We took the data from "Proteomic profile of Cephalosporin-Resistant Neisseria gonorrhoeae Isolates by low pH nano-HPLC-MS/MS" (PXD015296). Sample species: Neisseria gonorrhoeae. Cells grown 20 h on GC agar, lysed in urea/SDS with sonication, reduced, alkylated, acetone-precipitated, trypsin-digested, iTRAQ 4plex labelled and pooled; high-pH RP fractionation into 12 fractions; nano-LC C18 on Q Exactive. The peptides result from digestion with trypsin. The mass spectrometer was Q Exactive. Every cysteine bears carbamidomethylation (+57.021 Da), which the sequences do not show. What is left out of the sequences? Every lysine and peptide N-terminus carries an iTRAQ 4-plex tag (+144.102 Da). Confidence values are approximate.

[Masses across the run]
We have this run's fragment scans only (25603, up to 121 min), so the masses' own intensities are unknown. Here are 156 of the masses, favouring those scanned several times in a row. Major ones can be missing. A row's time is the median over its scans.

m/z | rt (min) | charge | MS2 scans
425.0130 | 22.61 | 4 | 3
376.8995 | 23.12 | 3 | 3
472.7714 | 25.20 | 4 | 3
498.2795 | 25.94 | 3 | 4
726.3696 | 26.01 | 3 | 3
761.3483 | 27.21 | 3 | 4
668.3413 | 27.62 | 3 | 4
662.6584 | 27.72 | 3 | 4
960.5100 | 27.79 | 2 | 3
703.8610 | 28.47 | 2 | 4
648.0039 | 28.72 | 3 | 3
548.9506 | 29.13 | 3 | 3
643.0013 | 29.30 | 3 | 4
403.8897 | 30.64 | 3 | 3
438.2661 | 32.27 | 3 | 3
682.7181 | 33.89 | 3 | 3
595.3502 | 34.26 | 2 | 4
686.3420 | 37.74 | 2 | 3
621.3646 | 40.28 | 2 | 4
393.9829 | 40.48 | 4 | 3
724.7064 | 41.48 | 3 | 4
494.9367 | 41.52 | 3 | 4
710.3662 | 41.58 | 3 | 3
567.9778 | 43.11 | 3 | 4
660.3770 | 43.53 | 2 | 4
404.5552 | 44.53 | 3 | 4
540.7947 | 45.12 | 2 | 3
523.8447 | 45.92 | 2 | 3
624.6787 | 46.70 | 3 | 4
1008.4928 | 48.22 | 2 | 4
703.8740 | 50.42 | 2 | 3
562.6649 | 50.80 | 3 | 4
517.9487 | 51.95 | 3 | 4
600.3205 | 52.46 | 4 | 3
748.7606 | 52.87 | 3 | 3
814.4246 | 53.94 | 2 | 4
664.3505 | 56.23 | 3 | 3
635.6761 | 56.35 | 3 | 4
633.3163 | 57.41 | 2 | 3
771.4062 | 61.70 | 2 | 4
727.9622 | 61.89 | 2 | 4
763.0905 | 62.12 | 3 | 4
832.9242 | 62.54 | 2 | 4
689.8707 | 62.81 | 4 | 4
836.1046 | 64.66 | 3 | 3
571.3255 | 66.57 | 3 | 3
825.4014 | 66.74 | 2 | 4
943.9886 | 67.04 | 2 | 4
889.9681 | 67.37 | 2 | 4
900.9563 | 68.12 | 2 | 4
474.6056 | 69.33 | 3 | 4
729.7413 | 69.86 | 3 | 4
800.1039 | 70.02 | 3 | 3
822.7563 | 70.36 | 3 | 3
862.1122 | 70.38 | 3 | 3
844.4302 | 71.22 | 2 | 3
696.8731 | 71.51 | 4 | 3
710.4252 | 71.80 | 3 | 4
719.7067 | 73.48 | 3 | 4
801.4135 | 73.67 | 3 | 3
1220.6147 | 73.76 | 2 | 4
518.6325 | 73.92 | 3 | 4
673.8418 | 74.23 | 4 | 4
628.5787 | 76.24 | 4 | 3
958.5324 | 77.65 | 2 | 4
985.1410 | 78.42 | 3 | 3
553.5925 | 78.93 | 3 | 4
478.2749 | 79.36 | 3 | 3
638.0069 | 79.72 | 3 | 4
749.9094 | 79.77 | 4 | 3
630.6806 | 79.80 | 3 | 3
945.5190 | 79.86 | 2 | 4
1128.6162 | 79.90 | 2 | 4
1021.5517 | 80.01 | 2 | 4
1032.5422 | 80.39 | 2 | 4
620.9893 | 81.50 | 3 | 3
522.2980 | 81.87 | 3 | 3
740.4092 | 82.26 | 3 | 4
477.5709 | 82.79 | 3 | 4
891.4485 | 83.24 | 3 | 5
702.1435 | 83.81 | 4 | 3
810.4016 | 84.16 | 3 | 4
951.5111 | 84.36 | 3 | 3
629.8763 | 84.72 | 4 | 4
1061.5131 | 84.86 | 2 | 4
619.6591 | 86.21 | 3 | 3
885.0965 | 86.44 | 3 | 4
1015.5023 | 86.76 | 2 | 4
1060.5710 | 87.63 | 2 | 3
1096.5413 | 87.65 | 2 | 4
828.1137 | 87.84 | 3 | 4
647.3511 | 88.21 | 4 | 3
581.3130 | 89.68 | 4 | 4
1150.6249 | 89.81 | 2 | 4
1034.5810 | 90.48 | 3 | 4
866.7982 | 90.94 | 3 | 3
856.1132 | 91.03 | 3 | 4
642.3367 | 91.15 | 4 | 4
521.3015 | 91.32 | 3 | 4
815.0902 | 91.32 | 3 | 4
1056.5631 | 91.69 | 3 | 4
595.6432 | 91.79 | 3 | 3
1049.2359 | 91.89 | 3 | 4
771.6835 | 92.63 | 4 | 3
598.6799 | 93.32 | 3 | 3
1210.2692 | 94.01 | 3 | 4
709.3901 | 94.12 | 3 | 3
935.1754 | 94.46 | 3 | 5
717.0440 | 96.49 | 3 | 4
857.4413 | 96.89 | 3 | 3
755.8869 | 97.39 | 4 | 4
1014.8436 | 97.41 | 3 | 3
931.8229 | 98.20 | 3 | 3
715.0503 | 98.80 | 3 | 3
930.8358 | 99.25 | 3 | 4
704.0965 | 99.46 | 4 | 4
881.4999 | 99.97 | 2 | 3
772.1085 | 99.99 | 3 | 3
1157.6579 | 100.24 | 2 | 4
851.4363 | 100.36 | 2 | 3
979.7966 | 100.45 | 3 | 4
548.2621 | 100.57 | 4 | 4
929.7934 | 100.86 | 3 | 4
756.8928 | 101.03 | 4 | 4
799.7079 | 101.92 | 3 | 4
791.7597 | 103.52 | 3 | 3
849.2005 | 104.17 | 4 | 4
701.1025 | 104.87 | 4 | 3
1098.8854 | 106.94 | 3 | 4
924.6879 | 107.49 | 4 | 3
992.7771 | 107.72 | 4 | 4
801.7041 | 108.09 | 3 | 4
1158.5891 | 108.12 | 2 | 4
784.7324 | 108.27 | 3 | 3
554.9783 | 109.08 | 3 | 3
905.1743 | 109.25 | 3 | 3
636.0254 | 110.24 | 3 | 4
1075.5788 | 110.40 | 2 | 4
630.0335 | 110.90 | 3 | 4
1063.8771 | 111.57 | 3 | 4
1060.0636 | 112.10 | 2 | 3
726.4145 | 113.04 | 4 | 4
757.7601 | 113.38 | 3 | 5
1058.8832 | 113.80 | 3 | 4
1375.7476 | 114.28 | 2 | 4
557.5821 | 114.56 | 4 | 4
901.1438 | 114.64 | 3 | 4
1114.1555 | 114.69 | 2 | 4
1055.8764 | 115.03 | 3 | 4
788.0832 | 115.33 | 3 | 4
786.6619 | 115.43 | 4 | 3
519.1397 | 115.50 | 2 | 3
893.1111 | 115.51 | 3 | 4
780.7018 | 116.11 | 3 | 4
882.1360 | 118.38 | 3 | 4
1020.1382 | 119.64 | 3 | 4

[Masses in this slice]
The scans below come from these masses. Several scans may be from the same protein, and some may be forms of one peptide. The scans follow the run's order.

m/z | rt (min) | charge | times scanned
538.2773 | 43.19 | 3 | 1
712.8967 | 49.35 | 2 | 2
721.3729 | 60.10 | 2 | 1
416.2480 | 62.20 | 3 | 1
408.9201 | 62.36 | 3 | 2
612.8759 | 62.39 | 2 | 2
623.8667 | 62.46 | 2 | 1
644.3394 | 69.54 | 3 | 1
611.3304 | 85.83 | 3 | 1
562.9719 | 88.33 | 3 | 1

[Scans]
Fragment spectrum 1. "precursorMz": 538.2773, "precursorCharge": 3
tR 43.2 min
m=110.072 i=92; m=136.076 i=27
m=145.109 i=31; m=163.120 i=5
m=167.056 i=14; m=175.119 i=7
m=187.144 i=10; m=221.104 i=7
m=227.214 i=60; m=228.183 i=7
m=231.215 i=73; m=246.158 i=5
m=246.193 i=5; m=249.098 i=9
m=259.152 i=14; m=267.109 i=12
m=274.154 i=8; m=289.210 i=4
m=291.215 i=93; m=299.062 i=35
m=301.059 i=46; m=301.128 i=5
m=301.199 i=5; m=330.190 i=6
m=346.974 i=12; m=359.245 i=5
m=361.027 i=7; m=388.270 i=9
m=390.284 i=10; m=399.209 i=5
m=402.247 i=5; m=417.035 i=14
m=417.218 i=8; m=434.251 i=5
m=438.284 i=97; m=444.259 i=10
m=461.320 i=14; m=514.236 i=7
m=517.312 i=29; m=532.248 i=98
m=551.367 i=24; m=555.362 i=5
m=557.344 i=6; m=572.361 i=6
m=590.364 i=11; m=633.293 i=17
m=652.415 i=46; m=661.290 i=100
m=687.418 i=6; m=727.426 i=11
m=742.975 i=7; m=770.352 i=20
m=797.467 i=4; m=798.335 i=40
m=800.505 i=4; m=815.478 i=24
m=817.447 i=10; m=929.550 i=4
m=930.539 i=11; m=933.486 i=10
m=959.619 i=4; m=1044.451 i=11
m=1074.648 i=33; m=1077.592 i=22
Peak identities: 291.215 y(1) +K | 438.284 y(2) +F | 551.367 y(3) +I | 652.415 y(4) +T | 815.478 y(5) +Y | 259.152 b(1) +N | 330.190 b(2) +A | 417.218 b(3) +S | 532.248 b(4) +D | 661.290 b(5) +E | 797.467 y(5)-H2O | 399.209 b(3)-H2O | 514.236 b(4)-H2O | 1044.451 b(8)-H2O | 633.293 a(5) | 249.098 internal EH-H2O | 267.109 internal EH | 301.128 internal HY | 110.072 imm(H) | 136.076 imm(Y) | 145.109 whole tag
Candidate sequences: {"NASDEHYTIFK": "99%"}
From: N-acetyllactosaminide alpha-2,3-sialyltransferase (lst, P72074)

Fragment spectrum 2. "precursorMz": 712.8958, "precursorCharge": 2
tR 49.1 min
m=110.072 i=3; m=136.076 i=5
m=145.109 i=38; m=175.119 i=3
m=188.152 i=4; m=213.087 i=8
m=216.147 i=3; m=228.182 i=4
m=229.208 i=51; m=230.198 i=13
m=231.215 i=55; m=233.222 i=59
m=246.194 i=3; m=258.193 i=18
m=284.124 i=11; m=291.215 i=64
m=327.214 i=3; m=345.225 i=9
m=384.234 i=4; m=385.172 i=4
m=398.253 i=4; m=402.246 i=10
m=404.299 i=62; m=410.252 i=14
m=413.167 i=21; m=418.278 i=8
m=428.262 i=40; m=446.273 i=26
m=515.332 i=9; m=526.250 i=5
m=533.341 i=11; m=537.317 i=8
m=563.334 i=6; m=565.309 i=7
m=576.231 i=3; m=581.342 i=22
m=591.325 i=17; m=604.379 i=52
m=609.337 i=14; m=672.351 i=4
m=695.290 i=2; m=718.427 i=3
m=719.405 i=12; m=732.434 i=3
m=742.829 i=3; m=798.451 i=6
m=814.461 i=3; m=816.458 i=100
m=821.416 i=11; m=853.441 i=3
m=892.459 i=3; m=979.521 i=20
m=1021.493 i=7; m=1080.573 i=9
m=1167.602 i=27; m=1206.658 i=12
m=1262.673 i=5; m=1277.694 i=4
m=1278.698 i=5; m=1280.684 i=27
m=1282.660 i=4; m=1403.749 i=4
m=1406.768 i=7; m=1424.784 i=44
Peak identities: 291.215 y(1) +K | 404.299 y(2) +I | 533.341 y(3) +E | 604.379 y(4) +A | 719.405 y(5) +D | 816.458 y(6) +P | 979.521 y(7) +Y | 1080.573 y(8) +T | 1167.602 y(9) +S | 258.193 b(1) +L | 345.225 b(2) +S | 446.273 b(3) +T | 609.337 b(4) +Y | 821.416 b(6) +PD | 892.459 b(7) +A | 1021.493 b(8) +E | 515.332 y(3)-H2O | 798.451 y(6)-H2O | 327.214 b(2)-H2O | 428.262 b(3)-H2O | 591.325 b(4)-H2O | 230.198 a(1) | 418.278 a(3) | 581.342 a(4) | 1424.784 precursor | 213.087 internal PD | 284.124 internal PDA | 413.167 internal PDAE | 526.250 internal PDAEI | 136.076 imm(Y) | 145.109 whole tag
Candidate sequences: {"LSTYPDAEIK": "99%"}
From: N-acetyllactosaminide alpha-2,3-sialyltransferase (lst, P72074)

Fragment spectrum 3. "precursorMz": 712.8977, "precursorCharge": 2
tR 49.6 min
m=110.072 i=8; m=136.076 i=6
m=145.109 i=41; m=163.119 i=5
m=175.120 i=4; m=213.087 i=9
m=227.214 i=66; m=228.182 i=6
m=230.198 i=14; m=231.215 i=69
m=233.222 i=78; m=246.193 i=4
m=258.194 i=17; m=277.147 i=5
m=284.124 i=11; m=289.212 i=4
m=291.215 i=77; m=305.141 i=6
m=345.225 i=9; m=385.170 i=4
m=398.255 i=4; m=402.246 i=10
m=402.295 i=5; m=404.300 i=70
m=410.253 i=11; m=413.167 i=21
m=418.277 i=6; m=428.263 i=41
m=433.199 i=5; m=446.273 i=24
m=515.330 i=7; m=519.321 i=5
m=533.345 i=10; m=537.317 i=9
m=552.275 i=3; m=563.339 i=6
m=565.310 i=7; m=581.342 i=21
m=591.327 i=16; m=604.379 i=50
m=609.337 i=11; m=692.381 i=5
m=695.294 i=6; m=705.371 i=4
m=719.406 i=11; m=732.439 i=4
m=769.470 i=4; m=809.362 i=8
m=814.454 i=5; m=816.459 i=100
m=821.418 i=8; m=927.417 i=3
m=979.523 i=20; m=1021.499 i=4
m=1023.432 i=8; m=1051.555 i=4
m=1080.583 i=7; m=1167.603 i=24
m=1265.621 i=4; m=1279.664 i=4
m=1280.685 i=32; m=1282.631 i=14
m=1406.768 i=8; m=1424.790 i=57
Same precursor as scan 2. The peaks in common include scan 2's y(1), y(2), y(3), y(4), y(5), y(6), y(7) and y(9).
Peak identities: 291.215 y(1) +K | 404.300 y(2) +I | 533.345 y(3) +E | 604.379 y(4) +A | 719.406 y(5) +D | 816.459 y(6) +P | 979.523 y(7) +Y | 1167.603 y(9) +ST | 258.194 b(1) +L | 345.225 b(2) +S | 446.273 b(3) +T | 609.337 b(4) +Y | 821.418 b(6) +PD | 1021.499 b(8) +AE | 515.330 y(3)-H2O | 428.263 b(3)-H2O | 591.327 b(4)-H2O | 230.198 a(1) | 418.277 a(3) | 581.342 a(4) | 1424.790 precursor | 213.087 internal PD | 284.124 internal PDA | 413.167 internal PDAE | 136.076 imm(Y) | 145.109 whole tag
Candidate sequences: {"LSTYPDAEIK": "99%"}
From: N-acetyllactosaminide alpha-2,3-sialyltransferase (lst, P72074)

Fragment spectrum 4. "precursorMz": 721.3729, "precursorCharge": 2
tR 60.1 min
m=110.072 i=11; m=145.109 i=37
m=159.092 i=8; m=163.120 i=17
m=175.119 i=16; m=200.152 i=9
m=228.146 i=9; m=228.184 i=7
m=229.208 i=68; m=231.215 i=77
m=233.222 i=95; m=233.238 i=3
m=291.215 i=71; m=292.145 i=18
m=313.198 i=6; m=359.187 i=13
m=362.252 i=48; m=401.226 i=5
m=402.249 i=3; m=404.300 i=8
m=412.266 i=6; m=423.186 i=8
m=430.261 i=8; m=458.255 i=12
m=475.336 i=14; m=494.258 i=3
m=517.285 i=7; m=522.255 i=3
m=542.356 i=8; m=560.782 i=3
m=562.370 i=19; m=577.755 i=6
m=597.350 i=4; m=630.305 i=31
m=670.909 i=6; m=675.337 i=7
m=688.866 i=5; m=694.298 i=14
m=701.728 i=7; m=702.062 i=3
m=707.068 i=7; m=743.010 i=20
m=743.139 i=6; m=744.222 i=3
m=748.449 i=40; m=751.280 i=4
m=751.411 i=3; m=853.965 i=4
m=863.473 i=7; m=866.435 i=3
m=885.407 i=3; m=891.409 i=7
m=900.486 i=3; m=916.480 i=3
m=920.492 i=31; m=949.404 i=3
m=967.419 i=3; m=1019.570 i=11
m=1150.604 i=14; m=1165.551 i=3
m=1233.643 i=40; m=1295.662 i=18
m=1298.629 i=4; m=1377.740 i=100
Peak identities: 291.215 y(1) +K | 362.252 y(2) +A | 475.336 y(3) +I | 562.370 y(4) +S | 748.449 y(5) +W | 863.473 y(6) +D | 920.492 y(7) +G | 1019.570 y(8) +V | 1150.604 y(9) +M | 292.145 b(1) +M[Oxidation] | 423.186 b(2) +M | 522.255 b(3) +V | 694.298 b(5) +GD | 967.419 b(7) +WS | 359.187 b(2)-CH4SO | 458.255 b(3)-CH4SO | 630.305 b(5)-CH4SO | 949.404 b(7)-H2O | 494.258 a(3) | 159.092 imm(W) | 145.109 whole tag
Candidate sequences: {"M[Oxidation]MVGDWSIAK": "99%"}
From: N-acetyllactosaminide alpha-2,3-sialyltransferase (lst, P72074)

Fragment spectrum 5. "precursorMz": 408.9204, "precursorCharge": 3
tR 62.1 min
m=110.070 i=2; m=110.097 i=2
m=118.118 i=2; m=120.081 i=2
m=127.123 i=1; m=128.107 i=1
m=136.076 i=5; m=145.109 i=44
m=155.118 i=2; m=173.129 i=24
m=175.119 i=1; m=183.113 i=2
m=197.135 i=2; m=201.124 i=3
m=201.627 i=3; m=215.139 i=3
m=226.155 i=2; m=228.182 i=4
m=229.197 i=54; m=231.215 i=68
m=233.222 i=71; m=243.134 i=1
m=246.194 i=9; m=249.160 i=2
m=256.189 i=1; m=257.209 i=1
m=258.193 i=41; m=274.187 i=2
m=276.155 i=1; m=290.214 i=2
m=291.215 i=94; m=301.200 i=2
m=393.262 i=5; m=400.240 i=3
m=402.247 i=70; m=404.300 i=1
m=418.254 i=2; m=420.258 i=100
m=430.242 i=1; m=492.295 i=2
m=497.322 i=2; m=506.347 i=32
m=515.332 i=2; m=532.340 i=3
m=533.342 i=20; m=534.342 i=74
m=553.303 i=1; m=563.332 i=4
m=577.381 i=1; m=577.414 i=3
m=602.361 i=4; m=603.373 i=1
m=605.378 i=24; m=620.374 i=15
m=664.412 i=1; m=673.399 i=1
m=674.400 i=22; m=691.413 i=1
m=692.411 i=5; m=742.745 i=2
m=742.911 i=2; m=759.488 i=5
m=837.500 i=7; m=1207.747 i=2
Peak identities: 291.215 y(1) +K | 420.258 y(2) +E | 533.342 y(3) +L | 620.374 y(4) +S | 691.413 y(5) +A | 258.193 b(1) +I | 534.342 b(3) +YL | 605.378 b(4) +A | 692.411 b(5) +S | 274.187 y(1)-NH3 | 402.247 y(2)-H2O | 201.627 y(2)-H2O^2 | 515.332 y(3)-H2O | 602.361 y(4)-H2O | 673.399 y(5)-H2O | 674.400 b(5)-H2O | 393.262 a(2) | 506.347 a(3) | 577.381 a(4) | 664.412 a(5) | 173.129 internal SL-CO | 183.113 internal SL-H2O | 201.124 internal SL | 215.139 internal LE-CO | 243.134 internal LE | 136.076 imm(Y) | 145.109 whole tag
Candidate sequences: {"IYLASLEK": "99%"}
From: N-acetyllactosaminide alpha-2,3-sialyltransferase (lst, P72074)

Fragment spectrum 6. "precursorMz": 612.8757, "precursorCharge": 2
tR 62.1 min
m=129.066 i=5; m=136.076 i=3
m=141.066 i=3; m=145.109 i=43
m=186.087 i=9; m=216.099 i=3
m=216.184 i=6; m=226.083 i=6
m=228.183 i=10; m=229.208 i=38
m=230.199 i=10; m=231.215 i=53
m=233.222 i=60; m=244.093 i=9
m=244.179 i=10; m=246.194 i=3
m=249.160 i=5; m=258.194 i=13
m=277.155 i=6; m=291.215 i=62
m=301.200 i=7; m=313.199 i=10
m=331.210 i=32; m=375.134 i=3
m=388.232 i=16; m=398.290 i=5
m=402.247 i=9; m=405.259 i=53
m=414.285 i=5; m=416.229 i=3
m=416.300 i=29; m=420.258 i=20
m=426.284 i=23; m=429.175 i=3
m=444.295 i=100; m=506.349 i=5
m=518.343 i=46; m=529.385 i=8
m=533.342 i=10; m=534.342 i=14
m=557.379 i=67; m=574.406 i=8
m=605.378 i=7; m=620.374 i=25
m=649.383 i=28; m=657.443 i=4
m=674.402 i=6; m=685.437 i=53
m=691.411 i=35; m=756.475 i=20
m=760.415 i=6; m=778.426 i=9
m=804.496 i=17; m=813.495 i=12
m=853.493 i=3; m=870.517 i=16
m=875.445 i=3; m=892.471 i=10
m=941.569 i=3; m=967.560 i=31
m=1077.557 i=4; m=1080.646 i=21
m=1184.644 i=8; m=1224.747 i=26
Same neutral mass as scan 5, at another charge and at about the same time. The peaks in common include that scan's b(1), b(3), b(4), y(1), y(2), y(3), y(4) and y(5).
Peak identities: 291.215 y(1) +K | 420.258 y(2) +E | 533.342 y(3) +L | 620.374 y(4) +S | 691.411 y(5) +A | 804.496 y(6) +L | 967.560 y(7) +Y | 258.194 b(1) +I | 534.342 b(3) +YL | 605.378 b(4) +A | 402.247 y(2)-H2O | 674.402 b(5)-H2O | 230.199 a(1) | 506.349 a(3) | 1224.747 precursor | 136.076 imm(Y) | 145.109 whole tag
Candidate sequences: {"IYLASLEK": "99%"}
From: N-acetyllactosaminide alpha-2,3-sialyltransferase (lst, P72074)
Probable co-eluting peptide: VSIIQAGGANEMLNK (3+), giving 331.210 b(2) | 405.259 y(2) | 444.295 b(3) | 518.343 y(3) | 557.379 b(4) | 649.383 y(4) | 685.437 b(5) | 756.475 b(6) | 778.426 y(5) | 813.495 b(7) | 870.517 b(8) | 892.471 y(6) | 1184.644 b(11)

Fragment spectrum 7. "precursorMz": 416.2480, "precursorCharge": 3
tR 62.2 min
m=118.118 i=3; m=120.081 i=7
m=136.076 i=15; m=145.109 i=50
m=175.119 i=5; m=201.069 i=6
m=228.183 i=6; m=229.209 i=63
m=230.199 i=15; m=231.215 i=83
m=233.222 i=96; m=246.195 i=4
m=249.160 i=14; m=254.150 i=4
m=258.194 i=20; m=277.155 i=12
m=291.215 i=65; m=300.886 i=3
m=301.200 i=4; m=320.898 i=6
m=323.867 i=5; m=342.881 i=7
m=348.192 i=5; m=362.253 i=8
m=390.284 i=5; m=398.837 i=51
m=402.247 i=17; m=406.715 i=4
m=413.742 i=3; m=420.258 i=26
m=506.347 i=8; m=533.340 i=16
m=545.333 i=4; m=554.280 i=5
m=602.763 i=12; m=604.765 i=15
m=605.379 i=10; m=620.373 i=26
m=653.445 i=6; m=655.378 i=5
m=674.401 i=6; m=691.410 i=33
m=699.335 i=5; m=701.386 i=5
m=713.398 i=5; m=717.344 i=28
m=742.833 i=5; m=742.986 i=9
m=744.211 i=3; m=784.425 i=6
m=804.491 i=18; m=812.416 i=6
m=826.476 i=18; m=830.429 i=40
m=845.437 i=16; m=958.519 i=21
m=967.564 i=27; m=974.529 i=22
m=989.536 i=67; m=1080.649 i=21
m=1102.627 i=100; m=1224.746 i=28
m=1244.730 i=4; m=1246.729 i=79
Peak identities: -
Candidate sequences: unassigned

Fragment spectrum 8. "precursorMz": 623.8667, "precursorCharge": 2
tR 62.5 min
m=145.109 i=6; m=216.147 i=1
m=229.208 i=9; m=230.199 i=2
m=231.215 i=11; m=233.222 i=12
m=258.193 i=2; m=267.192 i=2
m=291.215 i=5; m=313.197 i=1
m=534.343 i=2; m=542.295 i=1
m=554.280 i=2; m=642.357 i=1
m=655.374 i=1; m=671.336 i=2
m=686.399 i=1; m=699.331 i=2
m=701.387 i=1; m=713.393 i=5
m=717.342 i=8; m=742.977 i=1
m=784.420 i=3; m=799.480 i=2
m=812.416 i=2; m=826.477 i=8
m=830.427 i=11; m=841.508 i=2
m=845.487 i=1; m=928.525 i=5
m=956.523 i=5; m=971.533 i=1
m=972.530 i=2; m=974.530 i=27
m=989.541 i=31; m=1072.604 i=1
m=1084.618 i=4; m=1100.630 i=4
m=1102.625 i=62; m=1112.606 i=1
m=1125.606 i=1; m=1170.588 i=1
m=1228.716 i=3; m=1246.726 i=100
Against scan 5, the neutral mass is about 21.98 Da heavier. Shared peaks include scan 5's b(1), b(3) and y(1). Moved by the same mass: that scan's y(4) to 642.357, y(5) to 713.393.
Peak identities: 291.215 y(1) +K | 642.357 y(4) +SLE[Cation:Na] | 713.393 y(5) +A | 826.477 y(6) +L | 989.541 y(7) +Y | 258.193 b(1) +I | 534.343 b(3) +YL | 956.523 b(7) | 971.533 y(7)-H2O | 230.199 a(1) | 928.525 a(7) | 1246.726 precursor | 145.109 whole tag
Candidate sequences: {"IYLASLEK, carrying a sodium ion in place of a proton (+21.982 Da) at an undetermined site": "90%"}
From: N-acetyllactosaminide alpha-2,3-sialyltransferase (lst, P72074)

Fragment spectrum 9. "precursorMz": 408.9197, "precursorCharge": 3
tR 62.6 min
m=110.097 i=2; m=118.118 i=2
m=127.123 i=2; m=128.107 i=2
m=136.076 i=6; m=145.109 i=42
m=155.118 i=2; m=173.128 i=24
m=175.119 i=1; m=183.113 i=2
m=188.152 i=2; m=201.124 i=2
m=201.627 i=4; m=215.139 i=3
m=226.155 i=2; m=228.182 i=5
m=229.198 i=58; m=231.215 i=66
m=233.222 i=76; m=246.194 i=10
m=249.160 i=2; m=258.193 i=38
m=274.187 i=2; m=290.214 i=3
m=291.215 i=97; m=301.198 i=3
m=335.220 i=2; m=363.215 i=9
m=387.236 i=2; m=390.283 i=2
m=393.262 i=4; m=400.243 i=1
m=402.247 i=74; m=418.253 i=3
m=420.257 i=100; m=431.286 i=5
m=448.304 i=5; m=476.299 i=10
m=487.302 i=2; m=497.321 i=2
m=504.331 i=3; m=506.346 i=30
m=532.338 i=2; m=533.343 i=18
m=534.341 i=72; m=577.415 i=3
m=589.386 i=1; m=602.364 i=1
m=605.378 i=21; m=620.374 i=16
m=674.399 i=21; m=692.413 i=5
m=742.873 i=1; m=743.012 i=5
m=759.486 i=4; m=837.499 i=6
Same neutral mass as scan 6, in a different charge state and at about the same time. The peaks in common include that scan's b(1), b(3), b(4), y(1), y(2), y(3) and y(4).
Peak identities: 291.215 y(1) +K | 420.257 y(2) +E | 533.343 y(3) +L | 620.374 y(4) +S | 258.193 b(1) +I | 534.341 b(3) +YL | 605.378 b(4) +A | 692.413 b(5) +S | 274.187 y(1)-NH3 | 402.247 y(2)-H2O | 201.627 y(2)-H2O^2 | 602.364 y(4)-H2O | 674.399 b(5)-H2O | 393.262 a(2) | 506.346 a(3) | 173.128 internal SL-CO | 183.113 internal SL-H2O | 201.124 internal SL | 136.076 imm(Y) | 145.109 whole tag
Candidate sequences: {"IYLASLEK": "99%"}
From: N-acetyllactosaminide alpha-2,3-sialyltransferase (lst, P72074)

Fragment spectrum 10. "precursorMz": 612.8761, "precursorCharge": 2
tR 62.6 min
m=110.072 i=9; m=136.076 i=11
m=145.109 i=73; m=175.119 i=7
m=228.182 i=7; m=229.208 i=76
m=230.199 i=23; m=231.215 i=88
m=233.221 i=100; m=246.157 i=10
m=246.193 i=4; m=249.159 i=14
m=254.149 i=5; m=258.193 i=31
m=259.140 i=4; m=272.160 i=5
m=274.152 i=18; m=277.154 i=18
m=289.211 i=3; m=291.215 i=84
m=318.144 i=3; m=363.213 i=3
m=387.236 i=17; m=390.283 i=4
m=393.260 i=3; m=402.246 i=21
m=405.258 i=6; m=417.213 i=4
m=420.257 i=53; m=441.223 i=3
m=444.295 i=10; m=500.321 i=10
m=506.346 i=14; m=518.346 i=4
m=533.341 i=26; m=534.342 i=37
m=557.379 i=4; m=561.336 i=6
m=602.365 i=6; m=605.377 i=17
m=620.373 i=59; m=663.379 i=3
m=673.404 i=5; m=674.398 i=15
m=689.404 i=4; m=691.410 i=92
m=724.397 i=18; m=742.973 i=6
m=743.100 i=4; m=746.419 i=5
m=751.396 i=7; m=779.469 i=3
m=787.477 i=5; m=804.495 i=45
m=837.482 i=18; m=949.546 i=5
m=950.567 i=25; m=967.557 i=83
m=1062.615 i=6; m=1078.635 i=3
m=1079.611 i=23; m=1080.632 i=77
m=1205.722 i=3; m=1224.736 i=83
The same neutral mass as scan 9, in a different charge state and at about the same time. Shared peaks include scan 9's b(1), b(3), b(4), y(1), y(2), y(3) and y(4).
Peak identities: 291.215 y(1) +K | 420.257 y(2) +E | 533.341 y(3) +L | 620.373 y(4) +S | 691.410 y(5) +A | 804.495 y(6) +L | 967.557 y(7) +Y | 258.193 b(1) +I | 534.342 b(3) +YL | 605.377 b(4) +A | 402.246 y(2)-H2O | 602.365 y(4)-H2O | 673.404 y(5)-H2O | 949.546 y(7)-H2O | 674.398 b(5)-H2O | 787.477 b(6)-H2O | 230.199 a(1) | 393.260 a(2) | 506.346 a(3) | 1224.736 precursor | 249.159 internal YL-CO | 254.149 internal LAS-H2O | 272.160 internal LAS | 277.154 internal YL | 136.076 imm(Y) | 145.109 whole tag
Candidate sequences: {"IYLASLEK": "99%"}
From: N-acetyllactosaminide alpha-2,3-sialyltransferase (lst, P72074)

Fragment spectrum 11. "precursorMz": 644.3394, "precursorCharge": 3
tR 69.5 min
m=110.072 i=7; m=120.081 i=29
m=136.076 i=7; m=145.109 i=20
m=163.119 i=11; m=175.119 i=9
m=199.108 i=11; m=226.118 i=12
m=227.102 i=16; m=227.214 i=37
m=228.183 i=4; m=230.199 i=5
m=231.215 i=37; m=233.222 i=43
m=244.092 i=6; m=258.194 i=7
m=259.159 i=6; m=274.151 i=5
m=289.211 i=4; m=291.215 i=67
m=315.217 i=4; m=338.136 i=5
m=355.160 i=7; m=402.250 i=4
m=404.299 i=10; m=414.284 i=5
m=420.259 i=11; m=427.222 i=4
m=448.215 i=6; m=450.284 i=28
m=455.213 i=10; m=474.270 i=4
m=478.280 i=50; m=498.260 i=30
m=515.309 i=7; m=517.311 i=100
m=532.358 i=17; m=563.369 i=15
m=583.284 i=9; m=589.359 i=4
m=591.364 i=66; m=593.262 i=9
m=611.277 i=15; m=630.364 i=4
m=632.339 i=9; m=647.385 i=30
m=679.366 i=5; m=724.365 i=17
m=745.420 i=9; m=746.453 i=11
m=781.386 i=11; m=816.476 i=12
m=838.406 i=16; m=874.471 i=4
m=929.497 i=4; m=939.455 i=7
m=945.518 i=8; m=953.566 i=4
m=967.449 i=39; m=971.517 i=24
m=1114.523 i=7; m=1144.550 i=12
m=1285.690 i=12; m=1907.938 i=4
Peak identities: 291.215 y(1) +K | 404.299 y(2) +I | 532.358 y(4) +GA | 647.385 y(5) +N[Deamidated] | 746.453 y(6) +V | 274.151 b(1) +E | 448.215 b(3) +SS | 611.277 b(4) +Y | 724.365 b(5) +L | 781.386 b(6) +G | 838.406 b(7) +G | 967.449 b(8) +E | 1114.523 b(9) +F | 630.364 y(5)-NH3 | 474.270 y(8)-NH3^2 | 583.284 a(4) | 939.455 a(8) | 244.092 internal GGE | 338.136 internal SSY | 120.081 imm(F) | 136.076 imm(Y) | 145.109 whole tag
Candidate sequences: {"ESSYLGGEFAVN[Deamidated]GAIK": "90%"}
From: N-acetyllactosaminide alpha-2,3-sialyltransferase (lst, P72074)

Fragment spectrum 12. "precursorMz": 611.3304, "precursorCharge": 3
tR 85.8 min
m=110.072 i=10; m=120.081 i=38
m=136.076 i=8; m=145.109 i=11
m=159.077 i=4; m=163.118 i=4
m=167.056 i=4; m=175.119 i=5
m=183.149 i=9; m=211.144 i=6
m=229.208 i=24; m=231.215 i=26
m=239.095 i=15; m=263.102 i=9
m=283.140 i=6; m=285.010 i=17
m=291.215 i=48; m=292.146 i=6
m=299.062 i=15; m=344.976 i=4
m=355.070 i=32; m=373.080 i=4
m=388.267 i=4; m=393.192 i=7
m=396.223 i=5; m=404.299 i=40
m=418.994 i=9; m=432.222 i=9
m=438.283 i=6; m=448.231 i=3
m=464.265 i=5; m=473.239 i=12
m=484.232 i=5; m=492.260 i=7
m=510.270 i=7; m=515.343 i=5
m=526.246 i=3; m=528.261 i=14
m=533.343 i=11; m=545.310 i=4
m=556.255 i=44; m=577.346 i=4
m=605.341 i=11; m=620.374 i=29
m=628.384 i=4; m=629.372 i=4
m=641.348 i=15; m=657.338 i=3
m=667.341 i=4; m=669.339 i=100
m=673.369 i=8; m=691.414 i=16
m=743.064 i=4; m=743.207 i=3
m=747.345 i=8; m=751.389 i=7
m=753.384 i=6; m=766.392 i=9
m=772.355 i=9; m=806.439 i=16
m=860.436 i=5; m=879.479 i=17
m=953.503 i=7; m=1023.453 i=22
Peak identities: 291.215 y(1) +K | 404.299 y(2) +L | 533.343 y(3) +E | 620.374 y(4) +S | 691.414 y(5) +A | 806.439 y(6) +D | 953.503 y(7) +F | 292.146 b(1) +M[Oxidation] | 393.192 b(2) +T | 556.255 b(3) +Y | 669.339 b(4) +L | 766.392 b(5) +P | 879.479 b(6) +L | 492.260 b(3)-CH4SO | 605.341 b(4)-CH4SO | 528.261 a(3) | 641.348 a(4) | 159.077 internal AS | 183.149 internal LP-CO | 211.144 internal LP | 263.102 internal FD | 473.239 internal PLFD | 120.081 imm(F) | 136.076 imm(Y) | 145.109 whole tag
Candidate sequences: {"M[Oxidation]TYLPLFDASELK": "99%"}
From: N-acetyllactosaminide alpha-2,3-sialyltransferase (lst, P72074)

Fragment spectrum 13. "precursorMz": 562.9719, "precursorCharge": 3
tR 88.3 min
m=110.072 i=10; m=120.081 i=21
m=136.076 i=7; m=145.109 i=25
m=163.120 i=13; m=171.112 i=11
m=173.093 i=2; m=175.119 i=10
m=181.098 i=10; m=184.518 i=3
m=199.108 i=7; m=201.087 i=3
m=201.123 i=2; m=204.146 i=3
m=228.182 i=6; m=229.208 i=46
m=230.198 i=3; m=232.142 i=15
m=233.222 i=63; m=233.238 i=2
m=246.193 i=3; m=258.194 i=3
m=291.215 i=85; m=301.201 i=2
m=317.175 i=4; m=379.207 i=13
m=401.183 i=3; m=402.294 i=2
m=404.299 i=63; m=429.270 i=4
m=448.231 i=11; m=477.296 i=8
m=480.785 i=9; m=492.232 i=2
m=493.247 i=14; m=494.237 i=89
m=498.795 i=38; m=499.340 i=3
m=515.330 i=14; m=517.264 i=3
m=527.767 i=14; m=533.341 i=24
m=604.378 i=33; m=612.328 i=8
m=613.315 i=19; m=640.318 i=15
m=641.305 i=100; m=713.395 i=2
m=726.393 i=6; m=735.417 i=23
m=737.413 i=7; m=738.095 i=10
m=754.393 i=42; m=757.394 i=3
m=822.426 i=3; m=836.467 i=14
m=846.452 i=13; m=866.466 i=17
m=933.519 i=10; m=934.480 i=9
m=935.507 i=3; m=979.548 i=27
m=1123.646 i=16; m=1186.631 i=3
Peak identities: 291.215 y(1) +K | 404.299 y(2) +L | 533.341 y(3) +E | 604.378 y(4) +A | 735.417 y(5) +M | 836.467 y(6) +T | 933.519 y(7) +P | 232.142 b(1) +S | 379.207 b(2) +F | 494.237 b(3) +N[Deamidated] | 641.305 b(4) +F | 754.393 b(5) +I | 515.330 y(3)-H2O | 934.480 b(7)-H2O | 204.146 a(1) | 613.315 a(4) | 726.393 a(5) | 171.112 internal PT-CO | 173.093 internal AE-CO | 181.098 internal PT-H2O | 199.108 internal PT | 201.087 internal AE | 401.183 internal PTMA | 120.081 imm(F) | 145.109 whole tag
Candidate sequences: {"SFN[Deamidated]FIPTMAELK": "99%"}
From: N-acetyllactosaminide alpha-2,3-sialyltransferase (lst, P72074)

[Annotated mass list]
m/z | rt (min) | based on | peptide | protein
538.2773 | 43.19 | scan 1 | NASDEHYTIFK | lst
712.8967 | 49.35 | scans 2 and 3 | LSTYPDAEIK | lst
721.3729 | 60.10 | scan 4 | M[Oxidation]MVGDWSIAK | lst
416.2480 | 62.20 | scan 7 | not assigned | -
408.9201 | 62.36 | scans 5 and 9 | IYLASLEK | lst
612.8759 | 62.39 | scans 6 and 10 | IYLASLEK | lst
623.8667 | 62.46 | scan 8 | IYLASLEK with a sodium ion in place of a proton (+21.982 Da); the site is not settled | lst
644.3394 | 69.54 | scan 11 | ESSYLGGEFAVN[Deamidated]GAIK | lst
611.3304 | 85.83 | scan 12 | M[Oxidation]TYLPLFDASELK | lst
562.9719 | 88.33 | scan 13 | SFN[Deamidated]FIPTMAELK | lst

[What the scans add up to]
- Scans 1, 2, 3, 4, 5, 6, 8, 9, 10, 11, 12 and 13: 7 peptides of N-acetyllactosaminide alpha-2,3-sialyltransferase (lst, P72074). These scans cover residues 115-126, 138-145, 152-161, 173-188, 194-203, 206-216 and 229-241 of its 371 residues.